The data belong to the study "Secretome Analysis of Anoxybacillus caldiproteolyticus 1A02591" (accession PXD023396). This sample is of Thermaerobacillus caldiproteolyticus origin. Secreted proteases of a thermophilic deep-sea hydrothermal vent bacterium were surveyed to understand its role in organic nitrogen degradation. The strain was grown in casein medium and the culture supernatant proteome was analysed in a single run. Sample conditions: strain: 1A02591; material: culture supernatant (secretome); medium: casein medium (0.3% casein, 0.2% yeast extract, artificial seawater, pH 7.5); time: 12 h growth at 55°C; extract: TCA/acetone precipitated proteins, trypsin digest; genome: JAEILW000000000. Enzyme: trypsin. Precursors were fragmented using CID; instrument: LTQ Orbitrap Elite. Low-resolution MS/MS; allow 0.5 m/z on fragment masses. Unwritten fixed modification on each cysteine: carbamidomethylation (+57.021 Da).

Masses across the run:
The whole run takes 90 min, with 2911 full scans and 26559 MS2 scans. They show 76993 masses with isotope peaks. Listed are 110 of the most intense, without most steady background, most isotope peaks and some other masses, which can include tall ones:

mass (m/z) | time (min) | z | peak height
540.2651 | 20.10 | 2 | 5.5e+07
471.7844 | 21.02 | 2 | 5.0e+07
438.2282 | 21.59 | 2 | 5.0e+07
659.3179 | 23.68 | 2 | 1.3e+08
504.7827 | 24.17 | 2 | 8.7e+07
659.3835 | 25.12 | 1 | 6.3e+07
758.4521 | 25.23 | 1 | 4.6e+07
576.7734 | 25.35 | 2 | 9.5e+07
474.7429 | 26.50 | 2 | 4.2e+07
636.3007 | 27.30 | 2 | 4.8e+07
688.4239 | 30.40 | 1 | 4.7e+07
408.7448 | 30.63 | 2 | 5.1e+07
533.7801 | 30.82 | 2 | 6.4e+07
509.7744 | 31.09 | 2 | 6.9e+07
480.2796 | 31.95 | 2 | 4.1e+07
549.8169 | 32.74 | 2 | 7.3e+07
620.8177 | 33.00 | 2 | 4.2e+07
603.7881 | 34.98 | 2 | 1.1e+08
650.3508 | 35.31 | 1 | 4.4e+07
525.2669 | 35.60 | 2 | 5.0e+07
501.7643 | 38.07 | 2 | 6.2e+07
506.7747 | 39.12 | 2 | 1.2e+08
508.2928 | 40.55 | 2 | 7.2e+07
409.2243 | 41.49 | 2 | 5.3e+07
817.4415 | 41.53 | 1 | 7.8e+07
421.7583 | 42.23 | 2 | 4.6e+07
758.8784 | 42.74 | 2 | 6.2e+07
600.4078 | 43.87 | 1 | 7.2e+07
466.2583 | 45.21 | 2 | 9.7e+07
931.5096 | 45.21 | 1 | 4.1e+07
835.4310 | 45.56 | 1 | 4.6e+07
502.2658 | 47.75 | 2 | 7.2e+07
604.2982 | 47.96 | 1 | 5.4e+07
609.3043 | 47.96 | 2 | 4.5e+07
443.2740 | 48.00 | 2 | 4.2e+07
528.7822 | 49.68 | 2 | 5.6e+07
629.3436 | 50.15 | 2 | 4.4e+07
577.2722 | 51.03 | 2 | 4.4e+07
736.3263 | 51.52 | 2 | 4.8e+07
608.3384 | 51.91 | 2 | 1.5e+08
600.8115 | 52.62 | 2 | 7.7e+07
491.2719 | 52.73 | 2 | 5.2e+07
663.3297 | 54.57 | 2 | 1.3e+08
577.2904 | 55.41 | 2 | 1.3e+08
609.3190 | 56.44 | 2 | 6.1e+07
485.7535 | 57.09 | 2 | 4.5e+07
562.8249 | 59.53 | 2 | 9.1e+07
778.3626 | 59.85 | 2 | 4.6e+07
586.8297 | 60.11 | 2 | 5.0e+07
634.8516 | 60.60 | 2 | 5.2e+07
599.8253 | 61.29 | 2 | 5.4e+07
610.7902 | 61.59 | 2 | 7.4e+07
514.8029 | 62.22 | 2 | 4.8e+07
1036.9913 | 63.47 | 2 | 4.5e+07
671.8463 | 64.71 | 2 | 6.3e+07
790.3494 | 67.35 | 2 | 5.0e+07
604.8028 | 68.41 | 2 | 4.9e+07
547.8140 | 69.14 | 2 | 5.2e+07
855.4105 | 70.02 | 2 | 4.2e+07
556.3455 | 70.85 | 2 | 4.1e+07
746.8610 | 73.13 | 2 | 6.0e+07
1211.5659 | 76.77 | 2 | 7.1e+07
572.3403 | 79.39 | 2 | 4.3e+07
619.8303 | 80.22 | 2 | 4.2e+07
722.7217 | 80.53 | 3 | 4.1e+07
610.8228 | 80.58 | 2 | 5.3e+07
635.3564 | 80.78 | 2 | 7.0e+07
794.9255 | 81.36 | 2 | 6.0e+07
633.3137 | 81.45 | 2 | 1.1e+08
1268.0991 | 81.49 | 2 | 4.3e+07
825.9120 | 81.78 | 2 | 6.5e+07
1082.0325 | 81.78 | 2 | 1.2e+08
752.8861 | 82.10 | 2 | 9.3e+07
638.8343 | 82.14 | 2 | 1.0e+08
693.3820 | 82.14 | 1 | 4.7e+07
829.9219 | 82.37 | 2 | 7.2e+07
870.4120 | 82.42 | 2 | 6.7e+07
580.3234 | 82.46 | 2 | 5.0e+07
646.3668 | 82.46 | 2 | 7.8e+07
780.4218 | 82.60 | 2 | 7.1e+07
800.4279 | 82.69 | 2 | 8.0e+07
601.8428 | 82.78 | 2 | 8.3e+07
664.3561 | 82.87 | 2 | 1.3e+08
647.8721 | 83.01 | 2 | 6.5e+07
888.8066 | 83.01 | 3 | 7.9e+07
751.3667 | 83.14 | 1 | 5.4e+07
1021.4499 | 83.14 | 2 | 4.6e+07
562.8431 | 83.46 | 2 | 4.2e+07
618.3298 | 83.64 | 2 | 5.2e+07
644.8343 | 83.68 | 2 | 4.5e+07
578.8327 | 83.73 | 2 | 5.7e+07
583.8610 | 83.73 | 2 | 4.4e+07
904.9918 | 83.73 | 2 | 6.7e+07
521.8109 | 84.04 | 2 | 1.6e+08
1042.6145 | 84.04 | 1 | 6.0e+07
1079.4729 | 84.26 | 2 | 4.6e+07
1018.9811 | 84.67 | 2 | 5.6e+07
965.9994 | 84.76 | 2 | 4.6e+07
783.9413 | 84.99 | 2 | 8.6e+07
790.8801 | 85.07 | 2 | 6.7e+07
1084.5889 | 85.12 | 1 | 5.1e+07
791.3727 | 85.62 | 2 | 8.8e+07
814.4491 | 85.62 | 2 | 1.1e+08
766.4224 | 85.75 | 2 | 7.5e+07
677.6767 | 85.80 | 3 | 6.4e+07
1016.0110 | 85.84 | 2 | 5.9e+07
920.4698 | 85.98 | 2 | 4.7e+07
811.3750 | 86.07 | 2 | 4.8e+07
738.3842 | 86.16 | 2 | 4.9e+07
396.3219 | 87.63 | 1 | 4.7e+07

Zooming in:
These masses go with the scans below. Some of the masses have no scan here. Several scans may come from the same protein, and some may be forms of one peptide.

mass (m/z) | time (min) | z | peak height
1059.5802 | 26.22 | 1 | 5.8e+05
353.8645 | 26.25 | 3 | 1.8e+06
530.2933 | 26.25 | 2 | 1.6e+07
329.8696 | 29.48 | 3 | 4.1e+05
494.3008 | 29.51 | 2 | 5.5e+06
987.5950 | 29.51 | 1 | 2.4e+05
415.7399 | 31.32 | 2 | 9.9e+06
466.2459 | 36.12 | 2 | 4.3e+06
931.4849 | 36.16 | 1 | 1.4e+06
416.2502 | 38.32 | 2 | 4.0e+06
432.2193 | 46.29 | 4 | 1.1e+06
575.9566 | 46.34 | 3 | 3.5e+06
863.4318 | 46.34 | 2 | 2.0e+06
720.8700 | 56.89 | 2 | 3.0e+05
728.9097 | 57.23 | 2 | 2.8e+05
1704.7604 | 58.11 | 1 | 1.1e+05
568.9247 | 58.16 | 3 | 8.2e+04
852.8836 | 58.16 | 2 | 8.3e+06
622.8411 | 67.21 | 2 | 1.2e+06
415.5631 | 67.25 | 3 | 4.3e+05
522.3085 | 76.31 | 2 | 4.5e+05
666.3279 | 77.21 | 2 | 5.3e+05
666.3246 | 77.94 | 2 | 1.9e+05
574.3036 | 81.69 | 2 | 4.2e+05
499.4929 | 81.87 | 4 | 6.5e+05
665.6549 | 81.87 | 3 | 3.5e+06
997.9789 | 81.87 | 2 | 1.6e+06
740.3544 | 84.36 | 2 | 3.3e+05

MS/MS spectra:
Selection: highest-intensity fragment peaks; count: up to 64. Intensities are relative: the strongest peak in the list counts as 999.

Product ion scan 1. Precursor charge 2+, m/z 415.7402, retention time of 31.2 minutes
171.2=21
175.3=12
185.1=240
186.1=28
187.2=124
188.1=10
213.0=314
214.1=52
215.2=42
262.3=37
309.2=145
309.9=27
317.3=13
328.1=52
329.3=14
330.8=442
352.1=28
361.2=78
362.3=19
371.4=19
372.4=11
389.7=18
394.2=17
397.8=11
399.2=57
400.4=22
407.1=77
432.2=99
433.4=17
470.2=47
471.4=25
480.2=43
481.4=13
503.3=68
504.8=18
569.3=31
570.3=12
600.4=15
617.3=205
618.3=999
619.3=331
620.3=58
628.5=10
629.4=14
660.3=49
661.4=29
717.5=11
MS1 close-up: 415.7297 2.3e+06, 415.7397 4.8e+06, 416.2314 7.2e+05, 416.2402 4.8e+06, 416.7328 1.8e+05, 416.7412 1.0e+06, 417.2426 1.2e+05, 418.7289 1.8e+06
Interpreted peaks: {"y3 +VSR": 361.2, "y4 +A": 432.2, "y5 +A": 503.3, "y6 +D": 618.3, "b2 +LV": 213.0, "b3 +D": 328.1, "b4 +A": 399.2, "b5 +A": 470.2, "b6 +V": 569.3, "a2": 185.1, "y3 13C": 362.3, "b4 13C": 400.4, "y4 13C": 433.4, "b6 13C": 570.3, "y6 13C": 619.3}
Peptide candidates:
  LVDAAVSR (99%)
Protein: Small ribosomal subunit protein uS3 (rpsC, A0A7V9Z9Y4, Thermaerobacillus caldiproteolyticus)

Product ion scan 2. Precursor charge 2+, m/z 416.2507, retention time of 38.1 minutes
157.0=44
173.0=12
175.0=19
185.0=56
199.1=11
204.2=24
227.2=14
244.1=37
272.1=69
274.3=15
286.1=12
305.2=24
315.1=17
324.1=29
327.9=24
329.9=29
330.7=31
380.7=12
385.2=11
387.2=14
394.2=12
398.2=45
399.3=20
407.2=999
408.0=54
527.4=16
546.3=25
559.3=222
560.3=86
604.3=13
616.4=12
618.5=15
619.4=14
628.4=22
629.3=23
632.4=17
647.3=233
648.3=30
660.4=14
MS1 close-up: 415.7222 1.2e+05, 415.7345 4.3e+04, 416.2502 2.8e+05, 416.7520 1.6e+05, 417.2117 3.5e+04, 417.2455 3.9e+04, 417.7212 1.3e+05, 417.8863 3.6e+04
Interpreted peaks: {"y2 +GK": 204.2, "y3 +T": 305.2, "y5 +QL": 546.3, "y6 +T": 647.3, "b2 +AL": 185.0, "b6": 628.4, "y6-H2O": 629.3, "a2": 157.0, "p-H2O²⁺": 407.2, "y6 13C": 648.3}
Peptide candidates:
  ALTQLTGK (80%)
Protein: Small ribosomal subunit protein uS3 (rpsC, A0A7V9Z9Y4, Thermaerobacillus caldiproteolyticus), if the peptide is right

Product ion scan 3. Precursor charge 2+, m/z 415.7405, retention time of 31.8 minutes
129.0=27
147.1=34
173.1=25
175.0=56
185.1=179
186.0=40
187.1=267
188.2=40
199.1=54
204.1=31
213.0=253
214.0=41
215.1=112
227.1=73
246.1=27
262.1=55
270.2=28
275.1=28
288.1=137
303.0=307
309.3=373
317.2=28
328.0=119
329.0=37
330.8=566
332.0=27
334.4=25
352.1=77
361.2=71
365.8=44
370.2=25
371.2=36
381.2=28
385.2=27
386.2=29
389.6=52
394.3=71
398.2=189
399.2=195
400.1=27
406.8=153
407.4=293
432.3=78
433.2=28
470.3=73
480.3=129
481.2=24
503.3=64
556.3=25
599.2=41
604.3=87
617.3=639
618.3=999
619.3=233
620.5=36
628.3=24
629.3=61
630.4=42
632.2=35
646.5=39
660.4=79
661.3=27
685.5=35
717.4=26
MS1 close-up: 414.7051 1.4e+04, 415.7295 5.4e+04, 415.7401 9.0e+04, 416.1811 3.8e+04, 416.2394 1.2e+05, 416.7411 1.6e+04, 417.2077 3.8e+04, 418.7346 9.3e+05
Same precursor as scan 1. The peaks in common include that scan's b2, b4, b5, y3, y4, y5 and y6.
Interpreted peaks: {"y1 +R": 175.0, "y2 +S": 262.1, "y3 +V": 361.2, "y4 +A": 432.3, "y5 +A": 503.3, "y6 +D": 618.3, "y7 +V": 717.4, "b2 +LV": 213.0, "b4 +DA": 399.2, "b5 +A": 470.3, "b4-H2O": 381.2, "a2": 185.1, "p-H2O²⁺": 406.8, "b4 13C": 400.1, "y4 13C": 433.2, "y6 13C": 619.3}
Peptide candidates:
  LVDAAVSR (99%)
Protein: Small ribosomal subunit protein uS3 (rpsC, A0A7V9Z9Y4, Thermaerobacillus caldiproteolyticus)

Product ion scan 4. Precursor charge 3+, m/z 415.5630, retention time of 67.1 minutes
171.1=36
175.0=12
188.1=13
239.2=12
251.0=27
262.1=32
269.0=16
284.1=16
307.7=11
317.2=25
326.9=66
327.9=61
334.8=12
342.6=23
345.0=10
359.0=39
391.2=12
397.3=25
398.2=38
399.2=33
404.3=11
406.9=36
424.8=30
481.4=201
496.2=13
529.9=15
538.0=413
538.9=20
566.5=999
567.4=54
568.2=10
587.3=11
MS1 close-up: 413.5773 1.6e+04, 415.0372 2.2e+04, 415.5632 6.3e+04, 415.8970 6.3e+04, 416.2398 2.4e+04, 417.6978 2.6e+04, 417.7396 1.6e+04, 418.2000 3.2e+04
Interpreted peaks: {"y2 +SR": 262.1, "y6²⁺": 424.8, "y7²⁺ +I": 481.4, "y8²⁺ +I": 538.0, "y9²⁺ +G": 566.5, "b2 +IG": 171.1, "b4 +II": 397.3}
Peptide candidates:
  IGIIRDWESR (99%)
Protein: Small ribosomal subunit protein uS3 (rpsC, A0A7V9Z9Y4, Thermaerobacillus caldiproteolyticus)

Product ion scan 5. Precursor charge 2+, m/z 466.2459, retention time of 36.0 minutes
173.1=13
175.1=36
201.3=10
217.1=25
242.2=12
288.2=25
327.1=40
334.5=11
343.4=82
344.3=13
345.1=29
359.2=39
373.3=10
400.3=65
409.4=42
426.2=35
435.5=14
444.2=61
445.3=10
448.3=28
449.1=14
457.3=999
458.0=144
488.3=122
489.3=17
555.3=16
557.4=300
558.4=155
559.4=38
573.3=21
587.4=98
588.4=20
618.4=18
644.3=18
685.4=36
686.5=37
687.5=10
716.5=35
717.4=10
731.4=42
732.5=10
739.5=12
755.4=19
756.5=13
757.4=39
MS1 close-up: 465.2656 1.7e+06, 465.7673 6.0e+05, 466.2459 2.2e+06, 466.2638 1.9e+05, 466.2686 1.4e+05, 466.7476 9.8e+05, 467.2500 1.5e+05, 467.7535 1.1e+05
Interpreted peaks: {"y1 +R": 175.1, "y2 +L": 288.2, "y3 +A": 359.2, "y4 +E": 488.3, "y5 +V": 587.4, "y6 +E": 716.5, "y7²⁺ +T": 409.4, "b4": 345.1, "b5 +V": 444.2, "b6 +E": 573.3, "b7 +A": 644.3, "b8 +L": 757.4, "y7-H2O²⁺": 400.3, "b4-H2O": 327.1, "b5-H2O": 426.2, "p-H2O²⁺": 457.3, "p-NH3²⁺": 458.0, "b5 13C": 445.3, "y4 13C": 489.3, "y5 13C": 588.4, "y6 13C": 717.4}
Peptide candidates:
  GGTEVEALR (99%)
Protein: Small ribosomal subunit protein uS3 (rpsC, A0A7V9Z9Y4, Thermaerobacillus caldiproteolyticus)

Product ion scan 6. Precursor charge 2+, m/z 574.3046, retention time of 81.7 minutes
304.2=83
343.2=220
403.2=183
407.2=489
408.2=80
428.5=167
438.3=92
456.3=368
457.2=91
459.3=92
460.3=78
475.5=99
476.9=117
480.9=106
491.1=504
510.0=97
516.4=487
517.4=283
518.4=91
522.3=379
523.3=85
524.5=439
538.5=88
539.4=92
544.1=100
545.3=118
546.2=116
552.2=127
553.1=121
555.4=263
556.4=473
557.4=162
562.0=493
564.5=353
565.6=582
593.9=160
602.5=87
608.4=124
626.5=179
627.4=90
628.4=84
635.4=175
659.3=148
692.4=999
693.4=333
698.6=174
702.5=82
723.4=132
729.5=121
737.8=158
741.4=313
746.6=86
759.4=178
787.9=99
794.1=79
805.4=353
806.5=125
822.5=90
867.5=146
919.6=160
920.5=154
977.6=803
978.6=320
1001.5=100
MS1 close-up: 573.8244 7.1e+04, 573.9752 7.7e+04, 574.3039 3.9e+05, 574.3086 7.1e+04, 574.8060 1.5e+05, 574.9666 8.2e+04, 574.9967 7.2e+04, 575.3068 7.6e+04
Interpreted peaks: {"y3 +PYK": 407.2, "y4 +D": 522.3, "y5 +L": 635.4, "y6 +G": 692.4, "y7 +L": 805.4, "y7²⁺": 403.2, "y8 +D": 920.5, "y9 +G": 977.6, "b4": 343.2, "b5 +L": 456.3, "b7 +GL": 626.5, "b8 +D": 741.4, "b10 +PY": 1001.5, "b5-H2O": 438.3, "b7-H2O": 608.4, "b8-H2O": 723.4, "p-H2O²⁺": 565.6, "y3 13C": 408.2, "b5 13C": 457.2, "y4 13C": 523.3, "b7 13C": 627.4, "y6 13C": 693.4, "y7 13C": 806.5, "y9 13C": 978.6}
Peptide candidates:
  GIGDLGLDPYK (99%)
Protein: Branched-chain-amino-acid aminotransferase (ilvE, A0A7W0BYQ5, Thermaerobacillus caldiproteolyticus)

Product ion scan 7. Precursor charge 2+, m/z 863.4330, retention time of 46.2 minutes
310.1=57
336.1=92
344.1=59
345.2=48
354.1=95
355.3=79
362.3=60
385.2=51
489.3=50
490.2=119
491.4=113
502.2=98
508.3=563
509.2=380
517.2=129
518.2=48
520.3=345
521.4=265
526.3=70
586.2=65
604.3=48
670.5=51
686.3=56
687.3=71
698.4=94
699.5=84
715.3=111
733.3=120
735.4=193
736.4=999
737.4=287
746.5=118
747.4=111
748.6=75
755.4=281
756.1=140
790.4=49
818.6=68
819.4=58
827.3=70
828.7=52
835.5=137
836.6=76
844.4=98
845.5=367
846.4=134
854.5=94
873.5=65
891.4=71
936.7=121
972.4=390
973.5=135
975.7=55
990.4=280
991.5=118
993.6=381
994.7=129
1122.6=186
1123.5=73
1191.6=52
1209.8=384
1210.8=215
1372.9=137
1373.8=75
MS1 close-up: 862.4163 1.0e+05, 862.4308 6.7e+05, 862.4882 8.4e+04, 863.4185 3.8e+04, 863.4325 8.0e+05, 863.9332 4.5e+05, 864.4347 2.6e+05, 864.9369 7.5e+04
Interpreted peaks: {"y4": 526.3, "y6 +PL": 736.4, "y7 +V": 835.5, "y8 +T": 936.7, "y9 +G": 993.6, "y10 +E": 1122.6, "y11 +S": 1209.8, "y12 +Y": 1372.9, "y13²⁺ +H": 755.4, "b3 +SEH": 354.1, "b4 +Y": 517.2, "b5 +S": 604.3, "b6 +E": 733.3, "b7 +G": 790.4, "b8 +T": 891.4, "b9 +V": 990.4, "y4-H2O": 508.3, "y7-NH3": 818.6, "y9-H2O": 975.7, "y11-H2O": 1191.6, "y13-H2O²⁺": 746.5, "b3-H2O": 336.1, "b5-H2O": 586.2, "b6-H2O": 715.3, "b9-H2O": 972.4, "a4": 489.3, "p-H2O²⁺": 854.5, "b4 13C": 518.2, "y6 13C": 737.4, "y7 13C": 836.6, "b9-H2O 13C": 973.5, "b9 13C": 991.5, "y9 13C": 994.7, "y10 13C": 1123.5, "y11 13C": 1210.8, "y12 13C": 1373.8}
Peptide candidates:
  SEHYSEGTVPLHTLR (99%)
Protein: Small ribosomal subunit protein uS3 (rpsC, A0A7V9Z9Y4, Thermaerobacillus caldiproteolyticus)

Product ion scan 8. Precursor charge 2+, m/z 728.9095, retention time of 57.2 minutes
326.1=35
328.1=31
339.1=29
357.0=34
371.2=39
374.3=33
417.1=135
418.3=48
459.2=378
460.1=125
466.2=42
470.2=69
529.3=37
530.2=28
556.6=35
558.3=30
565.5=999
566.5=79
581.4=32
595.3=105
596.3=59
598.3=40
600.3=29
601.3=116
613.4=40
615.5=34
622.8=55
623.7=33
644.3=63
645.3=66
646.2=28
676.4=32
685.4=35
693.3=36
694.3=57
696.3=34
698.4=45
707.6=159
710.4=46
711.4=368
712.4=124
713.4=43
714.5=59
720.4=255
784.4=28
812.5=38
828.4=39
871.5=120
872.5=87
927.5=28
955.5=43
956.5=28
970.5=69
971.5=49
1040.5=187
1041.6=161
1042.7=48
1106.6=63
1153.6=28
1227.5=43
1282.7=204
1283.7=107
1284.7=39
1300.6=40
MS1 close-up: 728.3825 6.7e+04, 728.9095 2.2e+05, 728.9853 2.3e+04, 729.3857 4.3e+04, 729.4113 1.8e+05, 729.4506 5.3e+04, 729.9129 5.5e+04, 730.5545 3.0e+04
Interpreted peaks: {"y3 +IER": 417.1, "y5 +VE": 645.3, "y10²⁺": 565.5, "y11²⁺ +D": 622.8, "b3 +LVD": 328.1, "b5 +AA": 470.2, "b8 +VSR": 812.5, "b10 +VE": 1040.5, "b11 +I": 1153.6, "b12 +E": 1282.7, "y4-NH3": 529.3, "y7-NH3": 871.5, "y8-NH3": 970.5, "y11-NH3": 1227.5, "a4": 371.2, "y3 13C": 418.3, "y5 13C": 646.2, "y8-NH3 13C": 971.5, "b12 13C": 1283.7}
Peptide candidates:
  LVDAAVSRVEIER (98%)
Protein: Small ribosomal subunit protein uS3 (rpsC, A0A7V9Z9Y4, Thermaerobacillus caldiproteolyticus)

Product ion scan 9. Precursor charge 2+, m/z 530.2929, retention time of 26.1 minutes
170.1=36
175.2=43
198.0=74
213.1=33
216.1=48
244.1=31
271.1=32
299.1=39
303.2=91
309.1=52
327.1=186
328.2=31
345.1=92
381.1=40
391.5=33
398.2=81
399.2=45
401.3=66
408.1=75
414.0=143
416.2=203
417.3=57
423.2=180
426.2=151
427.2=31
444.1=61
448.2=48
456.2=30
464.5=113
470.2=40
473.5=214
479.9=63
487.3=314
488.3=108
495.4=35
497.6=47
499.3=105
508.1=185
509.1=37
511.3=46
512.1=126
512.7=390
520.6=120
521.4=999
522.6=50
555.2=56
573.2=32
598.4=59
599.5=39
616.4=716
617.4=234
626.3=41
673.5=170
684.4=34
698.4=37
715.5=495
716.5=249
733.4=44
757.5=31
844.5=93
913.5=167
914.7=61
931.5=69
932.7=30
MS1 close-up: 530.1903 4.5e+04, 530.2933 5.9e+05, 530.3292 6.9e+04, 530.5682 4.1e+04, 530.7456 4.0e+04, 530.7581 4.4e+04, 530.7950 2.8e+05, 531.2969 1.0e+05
Relative to scan 5, this peptide measures about 128.09 Da heavier. Shared peaks include scan 5's b4, b5, b6 and b8. Shifted by that mass: that scan's y1 to 303.2 (y2 here), y2 to 416.2 (y3 here), y3 to 487.3 (y4 here), y4 to 616.4 (y5 here), y5 to 715.5 (y6 here).
Interpreted peaks: {"y2 +RK": 303.2, "y3 +L": 416.2, "y4 +A": 487.3, "y5 +E": 616.4, "y6 +V": 715.5, "y7 +E": 844.5, "y8²⁺ +T": 473.5, "b3 +GGT": 216.1, "b4 +E": 345.1, "b5 +V": 444.1, "b6 +E": 573.2, "b8 +AL": 757.5, "b9 +R": 913.5, "y3-H2O": 398.2, "y5-H2O": 598.4, "y6-NH3": 698.4, "y8-H2O²⁺": 464.5, "b3-H2O": 198.0, "b4-H2O": 327.1, "b5-H2O": 426.2, "b6-H2O": 555.2, "b7-H2O": 626.3, "p-H2O²⁺": 521.4, "y3 13C": 417.3, "b5-H2O 13C": 427.2, "y4 13C": 488.3, "y5 13C": 617.4, "y6 13C": 716.5}
Peptide candidates:
  GGTEVEALRK (99%)
Protein: Small ribosomal subunit protein uS3 (rpsC, A0A7V9Z9Y4, Thermaerobacillus caldiproteolyticus)

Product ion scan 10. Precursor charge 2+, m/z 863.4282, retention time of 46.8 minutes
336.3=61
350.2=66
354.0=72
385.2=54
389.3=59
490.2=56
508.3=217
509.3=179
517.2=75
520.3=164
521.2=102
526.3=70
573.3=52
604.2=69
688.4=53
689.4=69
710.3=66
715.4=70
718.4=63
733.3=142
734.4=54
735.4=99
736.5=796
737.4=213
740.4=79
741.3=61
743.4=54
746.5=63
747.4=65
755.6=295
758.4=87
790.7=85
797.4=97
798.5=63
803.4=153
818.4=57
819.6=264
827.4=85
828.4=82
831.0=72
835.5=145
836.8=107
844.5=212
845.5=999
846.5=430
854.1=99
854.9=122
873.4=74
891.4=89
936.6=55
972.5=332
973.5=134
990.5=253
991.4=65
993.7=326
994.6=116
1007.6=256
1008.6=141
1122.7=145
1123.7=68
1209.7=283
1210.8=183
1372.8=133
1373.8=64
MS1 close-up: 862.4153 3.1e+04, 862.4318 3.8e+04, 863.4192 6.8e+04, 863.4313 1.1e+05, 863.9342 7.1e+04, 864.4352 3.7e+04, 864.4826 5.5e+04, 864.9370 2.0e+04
Same precursor as scan 7. The peaks in common include scan 7's y6, y7, y8, y9, y10, y11, y12 and y13²⁺.
Interpreted peaks: {"y3 +TLR": 389.3, "y4 +H": 526.3, "y6 +PL": 736.5, "y7 +V": 835.5, "y8 +T": 936.6, "y9 +G": 993.7, "y10 +E": 1122.7, "y11 +S": 1209.7, "y12 +Y": 1372.8, "y13²⁺ +H": 755.6, "b4": 517.2, "b5 +S": 604.2, "b6 +E": 733.3, "b8 +GT": 891.4, "b9 +V": 990.5, "y4-H2O": 508.3, "y6-H2O": 718.4, "y13-H2O²⁺": 746.5, "b3-H2O": 336.3, "b6-H2O": 715.4, "b8-H2O": 873.4, "b9-H2O": 972.5, "b6 13C": 734.4, "y6 13C": 737.4, "b9-H2O 13C": 973.5, "b9 13C": 991.4, "y9 13C": 994.6, "y10 13C": 1123.7, "y11 13C": 1210.8, "y12 13C": 1373.8}
Peptide candidates:
  SEHYSEGTVPLHTLR (99%)
Protein: Small ribosomal subunit protein uS3 (rpsC, A0A7V9Z9Y4, Thermaerobacillus caldiproteolyticus)

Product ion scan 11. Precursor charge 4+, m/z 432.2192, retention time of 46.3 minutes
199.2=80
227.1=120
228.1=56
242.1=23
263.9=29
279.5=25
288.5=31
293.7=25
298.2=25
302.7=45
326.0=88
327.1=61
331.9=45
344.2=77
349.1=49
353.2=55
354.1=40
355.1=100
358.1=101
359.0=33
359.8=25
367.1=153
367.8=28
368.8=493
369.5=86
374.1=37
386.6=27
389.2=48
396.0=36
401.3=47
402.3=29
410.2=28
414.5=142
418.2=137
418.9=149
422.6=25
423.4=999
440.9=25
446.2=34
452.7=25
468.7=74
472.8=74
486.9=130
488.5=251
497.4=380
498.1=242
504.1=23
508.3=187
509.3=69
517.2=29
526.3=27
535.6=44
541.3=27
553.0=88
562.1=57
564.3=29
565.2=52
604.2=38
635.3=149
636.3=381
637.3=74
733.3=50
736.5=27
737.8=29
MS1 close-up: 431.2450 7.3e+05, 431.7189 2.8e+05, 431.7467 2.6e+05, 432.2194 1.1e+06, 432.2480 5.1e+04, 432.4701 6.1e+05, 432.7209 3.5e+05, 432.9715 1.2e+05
The same neutral mass as scan 7, at another charge and at about the same time. Recurring here: scan 7's b4, b5, b6, y4 and y6.
Interpreted peaks: {"y3 +TLR": 389.2, "y4 +H": 526.3, "y6 +PL": 736.5, "y6²⁺": 368.8, "y7²⁺ +V": 418.2, "y9²⁺ +GT": 497.4, "b4": 517.2, "b5 +S": 604.2, "b6 +E": 733.3, "b6²⁺": 367.1, "y4-H2O": 508.3, "y9-H2O²⁺": 488.5, "y10-H2O²⁺": 553.0, "b2-H2O": 199.2, "b9-H2O²⁺": 486.9, "a3 or y9-H2O³⁺": 326.0}
Peptide candidates:
  SEHYSEGTVPLHTLR (99%)
Protein: Small ribosomal subunit protein uS3 (rpsC, A0A7V9Z9Y4, Thermaerobacillus caldiproteolyticus)

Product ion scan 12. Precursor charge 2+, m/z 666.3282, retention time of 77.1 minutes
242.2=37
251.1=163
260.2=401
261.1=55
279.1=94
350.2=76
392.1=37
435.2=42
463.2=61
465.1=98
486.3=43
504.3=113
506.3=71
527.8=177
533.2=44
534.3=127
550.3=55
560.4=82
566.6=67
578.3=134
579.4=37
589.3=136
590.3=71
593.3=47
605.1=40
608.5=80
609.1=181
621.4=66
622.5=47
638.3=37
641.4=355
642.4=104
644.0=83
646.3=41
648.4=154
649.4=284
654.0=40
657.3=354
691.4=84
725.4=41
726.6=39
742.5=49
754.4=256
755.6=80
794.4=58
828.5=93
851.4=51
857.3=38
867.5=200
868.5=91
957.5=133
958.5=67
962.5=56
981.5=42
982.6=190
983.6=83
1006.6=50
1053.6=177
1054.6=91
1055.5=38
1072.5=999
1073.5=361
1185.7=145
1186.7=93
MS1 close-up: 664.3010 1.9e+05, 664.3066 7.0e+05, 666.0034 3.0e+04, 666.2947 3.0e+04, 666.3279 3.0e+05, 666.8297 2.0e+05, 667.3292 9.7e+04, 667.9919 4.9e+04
Interpreted peaks: {"y2 +IK": 260.2, "y4 +ED": 504.3, "y5 +H": 641.4, "y6 +L": 754.4, "y7 +L": 867.5, "y8 +D": 982.6, "y9 +A": 1053.6, "y10²⁺ +Y": 609.1, "b2 +DY": 279.1, "b3 +A": 350.2, "b4 +D": 465.1, "b5 +L": 578.3, "b6 +L": 691.4, "b7 +H": 828.5, "b8 +E": 957.5, "b9 +D": 1072.5, "b10 +I": 1185.7, "y2-H2O": 242.2, "y4-H2O": 486.3, "a2": 251.1, "a5": 550.3, "p-H2O²⁺": 657.3, "b5 13C": 579.4, "y5 13C": 642.4, "y6 13C": 755.6, "y7 13C": 868.5, "b8 13C": 958.5, "y8 13C": 983.6, "y9 13C": 1054.6, "b9 13C": 1073.5, "b10 13C": 1186.7}
Peptide candidates:
  DYADLLHEDIK (99%)
Protein: Small ribosomal subunit protein uS3 (rpsC, A0A7V9Z9Y4, Thermaerobacillus caldiproteolyticus)

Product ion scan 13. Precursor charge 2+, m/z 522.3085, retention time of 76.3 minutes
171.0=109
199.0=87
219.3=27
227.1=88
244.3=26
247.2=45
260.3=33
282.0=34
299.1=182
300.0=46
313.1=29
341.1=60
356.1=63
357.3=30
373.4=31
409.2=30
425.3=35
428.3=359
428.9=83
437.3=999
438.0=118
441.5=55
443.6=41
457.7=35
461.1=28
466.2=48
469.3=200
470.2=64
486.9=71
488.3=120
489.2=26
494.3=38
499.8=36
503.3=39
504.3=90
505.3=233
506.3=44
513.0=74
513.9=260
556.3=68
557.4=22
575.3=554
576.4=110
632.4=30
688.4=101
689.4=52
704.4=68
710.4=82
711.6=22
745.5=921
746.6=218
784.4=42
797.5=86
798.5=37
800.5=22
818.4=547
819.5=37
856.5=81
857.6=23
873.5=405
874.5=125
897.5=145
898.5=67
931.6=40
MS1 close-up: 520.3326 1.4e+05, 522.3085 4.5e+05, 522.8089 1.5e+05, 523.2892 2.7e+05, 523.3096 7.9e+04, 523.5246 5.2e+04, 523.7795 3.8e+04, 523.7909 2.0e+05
Interpreted peaks: {"y2 +IK": 260.3, "y4 +DL": 488.3, "y5 +S": 575.3, "y6 +I": 688.4, "y7 +G": 745.5, "y8 +Q": 873.5, "y8²⁺": 437.3, "y9²⁺ +V": 486.9, "b2 +AV": 171.0, "b3 +Q": 299.1, "b4 +G": 356.1, "b5 +I": 469.3, "b6 +S": 556.3, "b8 +DL": 784.4, "b9 +I": 897.5, "y8-NH3": 856.5, "y8-H2O²⁺": 428.3, "y4 13C": 489.2, "y5 13C": 576.4, "y6 13C": 689.4, "y7 13C": 746.6, "y8-NH3 13C": 857.6, "y8 13C": 874.5, "b9 13C": 898.5}
Peptide candidates:
  AVQGISDLIK (99%)
Protein: Methyl-accepting chemotaxis protein (HNR31_001239, A0A7V9Z5K5, Thermaerobacillus caldiproteolyticus)

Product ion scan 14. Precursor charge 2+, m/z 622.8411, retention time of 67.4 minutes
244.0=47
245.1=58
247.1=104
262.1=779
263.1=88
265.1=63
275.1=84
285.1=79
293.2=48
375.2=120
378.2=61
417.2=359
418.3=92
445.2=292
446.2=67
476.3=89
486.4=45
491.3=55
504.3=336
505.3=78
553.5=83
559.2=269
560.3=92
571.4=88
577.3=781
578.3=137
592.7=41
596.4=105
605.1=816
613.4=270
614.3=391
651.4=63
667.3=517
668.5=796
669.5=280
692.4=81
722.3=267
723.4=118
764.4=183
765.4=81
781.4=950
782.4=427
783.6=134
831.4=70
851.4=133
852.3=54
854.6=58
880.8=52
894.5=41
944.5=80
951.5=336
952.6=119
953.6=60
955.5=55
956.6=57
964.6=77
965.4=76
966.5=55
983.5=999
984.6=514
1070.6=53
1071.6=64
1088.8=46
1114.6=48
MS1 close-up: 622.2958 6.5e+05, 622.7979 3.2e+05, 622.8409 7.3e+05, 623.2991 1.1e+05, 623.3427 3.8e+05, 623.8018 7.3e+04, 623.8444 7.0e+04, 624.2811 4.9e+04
Interpreted peaks: {"y2 +SR": 262.1, "y4 +WE": 577.3, "y5 +D": 692.4, "b5": 553.5, "b6 +D": 668.5, "b7 +W": 854.6, "b8 +E": 983.5, "b9 +S": 1070.6, "y2-H2O": 244.0, "y2-NH3": 245.1, "y4-H2O": 559.2, "y6-NH3": 831.4, "y7-NH3": 944.5, "y9-NH3": 1114.6, "b6-NH3": 651.4, "a8": 955.5, "p-H2O²⁺": 614.3, "y4-H2O 13C": 560.3, "y4 13C": 578.3, "b6 13C": 669.5, "b8 13C": 984.6}
Peptide candidates:
  IGIIRDWESR (99%)
Protein: Small ribosomal subunit protein uS3 (rpsC, A0A7V9Z9Y4, Thermaerobacillus caldiproteolyticus)

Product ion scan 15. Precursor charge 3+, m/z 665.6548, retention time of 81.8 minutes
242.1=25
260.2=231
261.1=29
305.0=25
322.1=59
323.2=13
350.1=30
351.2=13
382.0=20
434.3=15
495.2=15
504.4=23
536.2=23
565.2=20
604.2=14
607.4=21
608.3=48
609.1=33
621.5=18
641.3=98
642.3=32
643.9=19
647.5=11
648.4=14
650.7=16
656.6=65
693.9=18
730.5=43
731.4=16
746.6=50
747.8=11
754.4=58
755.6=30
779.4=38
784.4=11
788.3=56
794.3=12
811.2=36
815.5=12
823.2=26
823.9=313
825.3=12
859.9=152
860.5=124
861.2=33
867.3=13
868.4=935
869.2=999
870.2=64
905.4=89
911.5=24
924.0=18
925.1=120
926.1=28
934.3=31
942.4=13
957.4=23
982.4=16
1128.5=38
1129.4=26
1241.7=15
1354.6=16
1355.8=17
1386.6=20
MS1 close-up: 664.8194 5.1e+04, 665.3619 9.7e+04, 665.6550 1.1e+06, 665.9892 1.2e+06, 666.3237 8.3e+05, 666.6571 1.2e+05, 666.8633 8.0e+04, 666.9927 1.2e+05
Against scan 12, this peptide measures about 663.30 Da heavier. The peaks in common include scan 12's y2, y5 and y6. Shifted by that mass: that scan's b4 to 1128.5 (b9 here), b6 to 1354.6 (b11 here).
Interpreted peaks: {"y2 +IK": 260.2, "y5 +HED": 641.3, "y6 +L": 754.4, "y12²⁺": 730.5, "y13²⁺ +D": 788.3, "y14²⁺ +A": 823.9, "y15²⁺ +Y": 905.4, "b2 +WY": 350.1, "b4 +AD": 536.2, "b9": 1128.5, "b11 +LL": 1354.6, "b12²⁺ +H": 746.6, "b13²⁺ +E": 811.2, "b14²⁺ +D": 868.4, "b15²⁺ +I": 925.1, "y2-H2O": 242.1, "a2": 322.1, "b14-NH3²⁺ or b14-H2O²⁺": 859.9, "y5 13C": 642.3, "y6 13C": 755.6, "b9 13C": 1129.4, "b11 13C": 1355.8}
Peptide candidates:
  WYADKDYADLLHEDIK (99%)
Protein: Small ribosomal subunit protein uS3 (rpsC, A0A7V9Z9Y4, Thermaerobacillus caldiproteolyticus)

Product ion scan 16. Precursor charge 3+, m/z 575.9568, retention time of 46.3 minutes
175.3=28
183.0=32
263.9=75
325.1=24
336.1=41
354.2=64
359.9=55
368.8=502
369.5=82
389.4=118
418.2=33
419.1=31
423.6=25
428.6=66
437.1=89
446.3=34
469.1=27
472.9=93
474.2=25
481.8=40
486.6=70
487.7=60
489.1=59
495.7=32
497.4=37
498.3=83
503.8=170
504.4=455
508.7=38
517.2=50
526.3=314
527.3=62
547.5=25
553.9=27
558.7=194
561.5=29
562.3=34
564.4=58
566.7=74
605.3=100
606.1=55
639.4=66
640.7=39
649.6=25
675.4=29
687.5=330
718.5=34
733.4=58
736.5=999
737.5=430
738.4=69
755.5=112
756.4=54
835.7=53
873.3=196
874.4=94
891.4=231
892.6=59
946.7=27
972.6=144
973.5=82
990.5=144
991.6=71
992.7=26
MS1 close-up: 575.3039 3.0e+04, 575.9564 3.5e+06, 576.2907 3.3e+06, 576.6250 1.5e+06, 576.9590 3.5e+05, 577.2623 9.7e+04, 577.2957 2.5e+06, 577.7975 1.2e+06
Same neutral mass as scan 11, in a different charge state and at about the same time. Recurring here: that scan's b4, b6, y3, y4, y6, y6²⁺ and y9²⁺.
Interpreted peaks: {"y1 +R": 175.3, "y3 +TL": 389.4, "y4 +H": 526.3, "y5 +L": 639.4, "y6 +P": 736.5, "y6²⁺": 368.8, "y9²⁺ +GTV": 497.4, "y11²⁺ +SE": 605.3, "y13²⁺ +HY": 755.5, "y13³⁺": 504.4, "b3 +SEH": 354.2, "b4 +Y": 517.2, "b6 +SE": 733.4, "b8 +GT": 891.4, "b8²⁺": 446.3, "b9 +V": 990.5, "b9²⁺": 495.7, "y6-H2O": 718.5, "b3-H2O": 336.1, "b8-H2O": 873.3, "b8-H2O²⁺": 437.1, "y4 13C": 527.3, "y6 13C": 737.5, "b8-H2O 13C": 874.4, "b9 13C": 991.6}
Peptide candidates:
  SEHYSEGTVPLHTLR (99%)
Protein: Small ribosomal subunit protein uS3 (rpsC, A0A7V9Z9Y4, Thermaerobacillus caldiproteolyticus)

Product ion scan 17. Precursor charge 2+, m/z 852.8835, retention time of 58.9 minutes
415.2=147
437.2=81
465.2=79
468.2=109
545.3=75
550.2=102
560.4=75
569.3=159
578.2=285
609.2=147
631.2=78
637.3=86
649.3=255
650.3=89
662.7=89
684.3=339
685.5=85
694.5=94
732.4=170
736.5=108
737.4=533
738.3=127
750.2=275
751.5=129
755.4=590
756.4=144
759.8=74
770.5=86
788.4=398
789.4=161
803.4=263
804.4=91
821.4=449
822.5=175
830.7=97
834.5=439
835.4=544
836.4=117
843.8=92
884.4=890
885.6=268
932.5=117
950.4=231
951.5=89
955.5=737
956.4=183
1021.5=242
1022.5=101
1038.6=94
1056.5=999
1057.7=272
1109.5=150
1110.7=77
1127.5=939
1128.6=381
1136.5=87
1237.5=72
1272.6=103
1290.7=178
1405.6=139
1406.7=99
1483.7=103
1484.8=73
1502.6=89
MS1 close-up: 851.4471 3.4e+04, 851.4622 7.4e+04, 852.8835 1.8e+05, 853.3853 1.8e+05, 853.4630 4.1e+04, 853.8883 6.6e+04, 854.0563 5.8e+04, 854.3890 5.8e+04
Interpreted peaks: {"y4": 468.2, "y5 +T": 569.3, "y6 +D": 684.3, "y7 +A": 755.4, "y8 +E": 884.4, "y9 +A": 955.5, "y10 +T": 1056.5, "y11 +A": 1127.5, "y12 +Y": 1290.7, "y13 +D": 1405.6, "y14²⁺ +I": 759.8, "b4": 415.2, "b5 +Y": 578.2, "b6 +A": 649.3, "b7 +T": 750.2, "b8 +A": 821.4, "b9 +E": 950.4, "b10 +A": 1021.5, "b11 +D": 1136.5, "b12 +T": 1237.5, "y11-H2O": 1109.5, "b5-H2O": 560.4, "b6-H2O": 631.2, "b7-H2O": 732.4, "b8-H2O": 803.4, "b14-H2O": 1483.7, "a5": 550.2, "p-H2O²⁺": 843.8, "b6 13C": 650.3, "y6 13C": 685.5, "y7 13C": 756.4, "b8-H2O 13C": 804.4, "b8 13C": 822.5, "y8 13C": 885.6, "b9 13C": 951.5, "y9 13C": 956.4, "b10 13C": 1022.5, "y10 13C": 1057.7, "y11 13C": 1128.6, "y13 13C": 1406.7, "b14-H2O 13C": 1484.8}
Peptide candidates:
  ADIDYATAEADTTYGK (99%)
Protein: Small ribosomal subunit protein uS3 (rpsC, A0A7V9Z9Y4, Thermaerobacillus caldiproteolyticus)

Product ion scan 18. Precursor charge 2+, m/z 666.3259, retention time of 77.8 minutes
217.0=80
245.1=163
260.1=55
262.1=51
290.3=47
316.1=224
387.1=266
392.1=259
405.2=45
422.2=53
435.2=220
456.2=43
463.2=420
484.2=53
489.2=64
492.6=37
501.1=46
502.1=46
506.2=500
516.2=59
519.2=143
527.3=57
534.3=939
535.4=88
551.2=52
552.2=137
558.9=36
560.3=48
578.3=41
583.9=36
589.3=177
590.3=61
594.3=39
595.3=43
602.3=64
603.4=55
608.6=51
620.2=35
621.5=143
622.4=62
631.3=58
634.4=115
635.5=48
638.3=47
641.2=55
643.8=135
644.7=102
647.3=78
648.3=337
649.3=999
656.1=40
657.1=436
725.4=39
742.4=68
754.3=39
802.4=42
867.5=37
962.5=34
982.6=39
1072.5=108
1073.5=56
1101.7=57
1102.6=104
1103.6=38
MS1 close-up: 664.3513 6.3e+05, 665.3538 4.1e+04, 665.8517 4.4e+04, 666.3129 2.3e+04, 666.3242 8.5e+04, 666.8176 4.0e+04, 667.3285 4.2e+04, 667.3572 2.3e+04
Same precursor as scan 12. The peaks in common include scan 12's b5, b9, y2, y5, y6, y7 and y8.
Interpreted peaks: {"y2 +IK": 260.1, "y5 +HED": 641.2, "y6 +L": 754.3, "y7 +L": 867.5, "y8 +D": 982.6, "y9²⁺ +A": 527.3, "b5": 578.3, "b9": 1072.5, "b5-H2O": 560.3, "p-H2O²⁺": 657.1, "b9 13C": 1073.5}
Peptide candidates:
  DYADLLHEDIK (90%)
Protein: Small ribosomal subunit protein uS3 (rpsC, A0A7V9Z9Y4, Thermaerobacillus caldiproteolyticus)

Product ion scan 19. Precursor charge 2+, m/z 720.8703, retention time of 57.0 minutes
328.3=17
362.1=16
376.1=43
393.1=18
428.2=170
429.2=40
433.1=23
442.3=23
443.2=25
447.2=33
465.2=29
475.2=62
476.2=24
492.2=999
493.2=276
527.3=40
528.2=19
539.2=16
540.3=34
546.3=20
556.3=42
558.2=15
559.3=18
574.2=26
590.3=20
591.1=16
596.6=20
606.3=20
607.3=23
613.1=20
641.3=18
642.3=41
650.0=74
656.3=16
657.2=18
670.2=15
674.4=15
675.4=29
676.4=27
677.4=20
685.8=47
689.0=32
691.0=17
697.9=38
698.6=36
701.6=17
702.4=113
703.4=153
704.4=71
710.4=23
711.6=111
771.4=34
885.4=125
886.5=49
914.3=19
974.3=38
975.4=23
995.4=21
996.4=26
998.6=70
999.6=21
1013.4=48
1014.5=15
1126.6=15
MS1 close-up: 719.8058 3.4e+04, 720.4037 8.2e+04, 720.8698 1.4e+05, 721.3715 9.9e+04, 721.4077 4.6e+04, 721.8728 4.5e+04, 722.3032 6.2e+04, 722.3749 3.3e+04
Interpreted peaks: {"y4": 428.2, "y5 +V": 527.3, "y7 +ED": 771.4, "y8 +N": 885.4, "y9 +I": 998.6, "y12²⁺ +N[Deamidated]GQ": 650.0, "b5": 443.2, "b6 +I": 556.3, "b9 +NED": 914.3, "b10 +V": 1013.4, "b10-H2O": 995.4, "b10-NH3": 996.4, "p-H2O²⁺": 711.6, "y4 13C": 429.2, "y9 13C": 999.6, "b10 13C": 1014.5}
Peptide candidates:
  AAN[Deamidated]GQINEDVPLAK (98%)
Protein: Methyl-accepting chemotaxis protein (HNR31_001239, A0A7V9Z5K5, Thermaerobacillus caldiproteolyticus)

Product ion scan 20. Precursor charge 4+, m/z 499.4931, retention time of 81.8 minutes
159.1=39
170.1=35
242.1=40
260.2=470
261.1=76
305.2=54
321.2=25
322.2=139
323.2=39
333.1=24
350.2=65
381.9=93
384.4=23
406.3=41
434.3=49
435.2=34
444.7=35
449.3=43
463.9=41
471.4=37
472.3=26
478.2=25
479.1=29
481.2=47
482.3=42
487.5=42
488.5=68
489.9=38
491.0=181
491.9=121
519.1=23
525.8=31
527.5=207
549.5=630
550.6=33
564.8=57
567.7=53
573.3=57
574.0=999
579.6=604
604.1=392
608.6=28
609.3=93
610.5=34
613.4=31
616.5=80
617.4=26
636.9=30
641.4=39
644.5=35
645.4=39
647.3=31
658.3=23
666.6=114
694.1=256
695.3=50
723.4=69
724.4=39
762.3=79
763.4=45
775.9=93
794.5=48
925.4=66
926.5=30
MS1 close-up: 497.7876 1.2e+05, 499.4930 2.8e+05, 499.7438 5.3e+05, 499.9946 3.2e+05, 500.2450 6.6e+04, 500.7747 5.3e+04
Same neutral mass as scan 15, at another charge and at about the same time. Recurring here: scan 15's b2, y2 and y5.
Interpreted peaks: {"y2 +IK": 260.2, "y5 +HED": 641.4, "y9²⁺": 527.5, "y10²⁺ +Y": 609.3, "y11²⁺ +D": 666.6, "y14³⁺ +ADK": 549.5, "y15³⁺ +Y": 604.1, "b2 +WY": 350.2, "b9²⁺": 564.8, "b14³⁺": 579.6, "b5-NH3": 647.3, "b6-NH3": 762.3, "a2": 322.2, "b6-NH3 13C": 763.4}
Peptide candidates:
  WYADKDYADLLHEDIK (99%)
Protein: Small ribosomal subunit protein uS3 (rpsC, A0A7V9Z9Y4, Thermaerobacillus caldiproteolyticus)

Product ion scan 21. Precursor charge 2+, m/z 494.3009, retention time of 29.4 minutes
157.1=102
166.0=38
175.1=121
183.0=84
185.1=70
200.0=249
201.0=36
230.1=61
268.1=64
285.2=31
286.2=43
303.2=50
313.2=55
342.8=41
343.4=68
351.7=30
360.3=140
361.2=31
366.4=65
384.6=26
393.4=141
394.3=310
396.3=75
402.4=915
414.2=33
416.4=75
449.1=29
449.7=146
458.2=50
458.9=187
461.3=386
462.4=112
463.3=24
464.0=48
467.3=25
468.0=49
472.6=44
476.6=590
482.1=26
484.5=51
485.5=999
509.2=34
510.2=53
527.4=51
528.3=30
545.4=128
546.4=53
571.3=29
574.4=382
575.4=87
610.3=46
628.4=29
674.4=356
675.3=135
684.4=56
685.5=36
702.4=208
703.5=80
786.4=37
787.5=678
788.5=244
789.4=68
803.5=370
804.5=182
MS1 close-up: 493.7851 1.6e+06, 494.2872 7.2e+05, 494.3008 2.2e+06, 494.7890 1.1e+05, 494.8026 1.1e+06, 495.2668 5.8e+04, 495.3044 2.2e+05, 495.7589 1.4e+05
Interpreted peaks: {"y1 +R": 175.1, "y2 +K": 303.2, "y3 +G": 360.3, "y4 +T": 461.3, "y5 +L": 574.4, "y6 +Q": 702.4, "y6²⁺": 351.7, "y7 +T": 803.5, "y7²⁺": 402.4, "y8²⁺ +L": 458.9, "b2 +AL": 185.1, "b4 +TQ": 414.2, "b5 +L": 527.4, "b6 +T": 628.4, "y2-H2O": 285.2, "y6-H2O": 684.4, "y7-NH3": 786.4, "y7-H2O²⁺": 393.4, "y8-H2O²⁺": 449.7, "b3-H2O": 268.1, "b4-H2O": 396.3, "b5-H2O": 509.2, "b5-NH3": 510.2, "b6-H2O": 610.3, "a2 or y1-H2O": 157.1, "p-H2O²⁺": 485.5, "y3 13C": 361.2, "y4 13C": 462.4, "y5 13C": 575.4, "y6 13C": 703.5, "y7 13C": 804.5}
Peptide candidates:
  ALTQLTGKR (99%)
Protein: Small ribosomal subunit protein uS3 (rpsC, A0A7V9Z9Y4, Thermaerobacillus caldiproteolyticus)

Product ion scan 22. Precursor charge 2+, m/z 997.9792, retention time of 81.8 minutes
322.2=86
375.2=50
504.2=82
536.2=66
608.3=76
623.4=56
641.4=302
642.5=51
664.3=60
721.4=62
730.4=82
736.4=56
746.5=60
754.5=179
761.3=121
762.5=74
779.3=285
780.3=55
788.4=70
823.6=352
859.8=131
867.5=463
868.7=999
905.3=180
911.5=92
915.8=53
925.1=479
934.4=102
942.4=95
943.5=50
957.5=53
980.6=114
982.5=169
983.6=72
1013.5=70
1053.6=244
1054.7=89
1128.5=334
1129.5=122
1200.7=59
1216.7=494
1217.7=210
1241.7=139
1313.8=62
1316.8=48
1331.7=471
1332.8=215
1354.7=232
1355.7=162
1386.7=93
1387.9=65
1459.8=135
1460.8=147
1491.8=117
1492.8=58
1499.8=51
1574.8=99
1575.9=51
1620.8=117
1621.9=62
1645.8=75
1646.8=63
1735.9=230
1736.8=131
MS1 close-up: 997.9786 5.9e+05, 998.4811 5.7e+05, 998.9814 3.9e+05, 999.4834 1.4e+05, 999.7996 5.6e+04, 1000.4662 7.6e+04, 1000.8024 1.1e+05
Same neutral mass as scan 15, at another charge and at about the same time. Recurring here: scan 15's b12²⁺, b14²⁺, b15²⁺, y5, y6, y12²⁺, y14²⁺ and y15²⁺.
Interpreted peaks: {"y3 +DIK": 375.2, "y4 +E": 504.2, "y5 +H": 641.4, "y6 +L": 754.5, "y7 +L": 867.5, "y8 +D": 982.5, "y9 +A": 1053.6, "y10 +Y": 1216.7, "y11 +D": 1331.7, "y12 +K": 1459.8, "y12²⁺": 730.4, "y13 +D": 1574.8, "y14 +A": 1645.8, "y14²⁺": 823.6, "y15²⁺ +Y": 905.3, "b4": 536.2, "b5 +K": 664.3, "b6 +D": 779.3, "b7 +Y": 942.4, "b8 +A": 1013.5, "b9 +D": 1128.5, "b10 +L": 1241.7, "b11 +L": 1354.7, "b12 +H": 1491.8, "b12²⁺": 746.5, "b13 +E": 1620.8, "b14 +D": 1735.9, "b14²⁺": 868.7, "b15²⁺ +I": 925.1, "y5-H2O": 623.4, "y6-H2O": 736.4, "y11-H2O": 1313.8, "y12-H2O²⁺": 721.4, "b6-H2O": 761.3, "a2": 322.2, "y5 13C": 642.5, "b6 13C": 780.3, "b7 13C": 943.5, "y8 13C": 983.6, "y9 13C": 1054.7, "b9 13C": 1129.5, "y10 13C": 1217.7, "y11 13C": 1332.8, "b11 13C": 1355.7, "y12 13C": 1460.8, "b12 13C": 1492.8, "y13 13C": 1575.9, "b13 13C": 1621.9, "y14 13C": 1646.8, "b14 13C": 1736.8}
Peptide candidates:
  WYADKDYADLLHEDIK (99%)
Protein: Small ribosomal subunit protein uS3 (rpsC, A0A7V9Z9Y4, Thermaerobacillus caldiproteolyticus)

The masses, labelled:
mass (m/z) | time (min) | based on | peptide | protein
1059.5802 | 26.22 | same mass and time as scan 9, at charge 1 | GGTEVEALRK | rpsC
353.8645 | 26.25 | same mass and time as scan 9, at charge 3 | GGTEVEALRK | rpsC
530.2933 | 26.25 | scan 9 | GGTEVEALRK | rpsC
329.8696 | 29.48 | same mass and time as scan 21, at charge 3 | ALTQLTGKR | rpsC
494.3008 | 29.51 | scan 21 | ALTQLTGKR | rpsC
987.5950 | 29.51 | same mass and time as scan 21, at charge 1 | ALTQLTGKR | rpsC
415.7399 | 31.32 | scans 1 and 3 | LVDAAVSR | rpsC
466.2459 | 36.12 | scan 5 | GGTEVEALR | rpsC
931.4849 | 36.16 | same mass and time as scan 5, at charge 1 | GGTEVEALR | rpsC
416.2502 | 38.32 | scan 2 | ALTQLTGK (uncertain) | rpsC, if the peptide is right
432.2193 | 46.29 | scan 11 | SEHYSEGTVPLHTLR | rpsC
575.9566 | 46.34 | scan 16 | SEHYSEGTVPLHTLR | rpsC
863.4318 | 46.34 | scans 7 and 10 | SEHYSEGTVPLHTLR | rpsC
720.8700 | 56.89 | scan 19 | AAN[Deamidated]GQINEDVPLAK | Methyl-accepting chemotaxis protein (A0A7V9Z5K5)
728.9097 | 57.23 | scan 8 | LVDAAVSRVEIER | rpsC
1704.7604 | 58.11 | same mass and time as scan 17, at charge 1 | ADIDYATAEADTTYGK | rpsC
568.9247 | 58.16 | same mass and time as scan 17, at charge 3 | ADIDYATAEADTTYGK | rpsC
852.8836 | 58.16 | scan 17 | ADIDYATAEADTTYGK | rpsC
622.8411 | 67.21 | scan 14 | IGIIRDWESR | rpsC
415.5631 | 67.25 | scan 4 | IGIIRDWESR | rpsC
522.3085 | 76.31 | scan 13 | AVQGISDLIK | Methyl-accepting chemotaxis protein (A0A7V9Z5K5)
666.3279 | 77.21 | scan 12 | DYADLLHEDIK | rpsC
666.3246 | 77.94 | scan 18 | DYADLLHEDIK | rpsC
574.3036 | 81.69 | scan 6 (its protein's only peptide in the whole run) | GIGDLGLDPYK | ilvE (rests on one peptide)
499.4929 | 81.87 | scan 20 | WYADKDYADLLHEDIK | rpsC
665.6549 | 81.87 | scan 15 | WYADKDYADLLHEDIK | rpsC
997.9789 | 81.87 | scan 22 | WYADKDYADLLHEDIK | rpsC
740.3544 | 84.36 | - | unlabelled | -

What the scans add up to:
- Scans 1, 3, 4, 5, 7, 8, 9, 10, 11, 12, 14, 15, 16, 17, 18, 20, 21 and 22: 10 peptides of Small ribosomal subunit protein uS3 (rpsC, A0A7V9Z9Y4, Thermaerobacillus caldiproteolyticus). These scans cover residues 12-37, 46-58, 79-97 and 164-194 of its 218 residues. Scan 2 may belong here too.
- Scans 13 and 19: 2 peptides of Methyl-accepting chemotaxis protein (HNR31_001239, A0A7V9Z5K5, Thermaerobacillus caldiproteolyticus). These scans cover residues 88-101 and 298-307 of its 431 residues.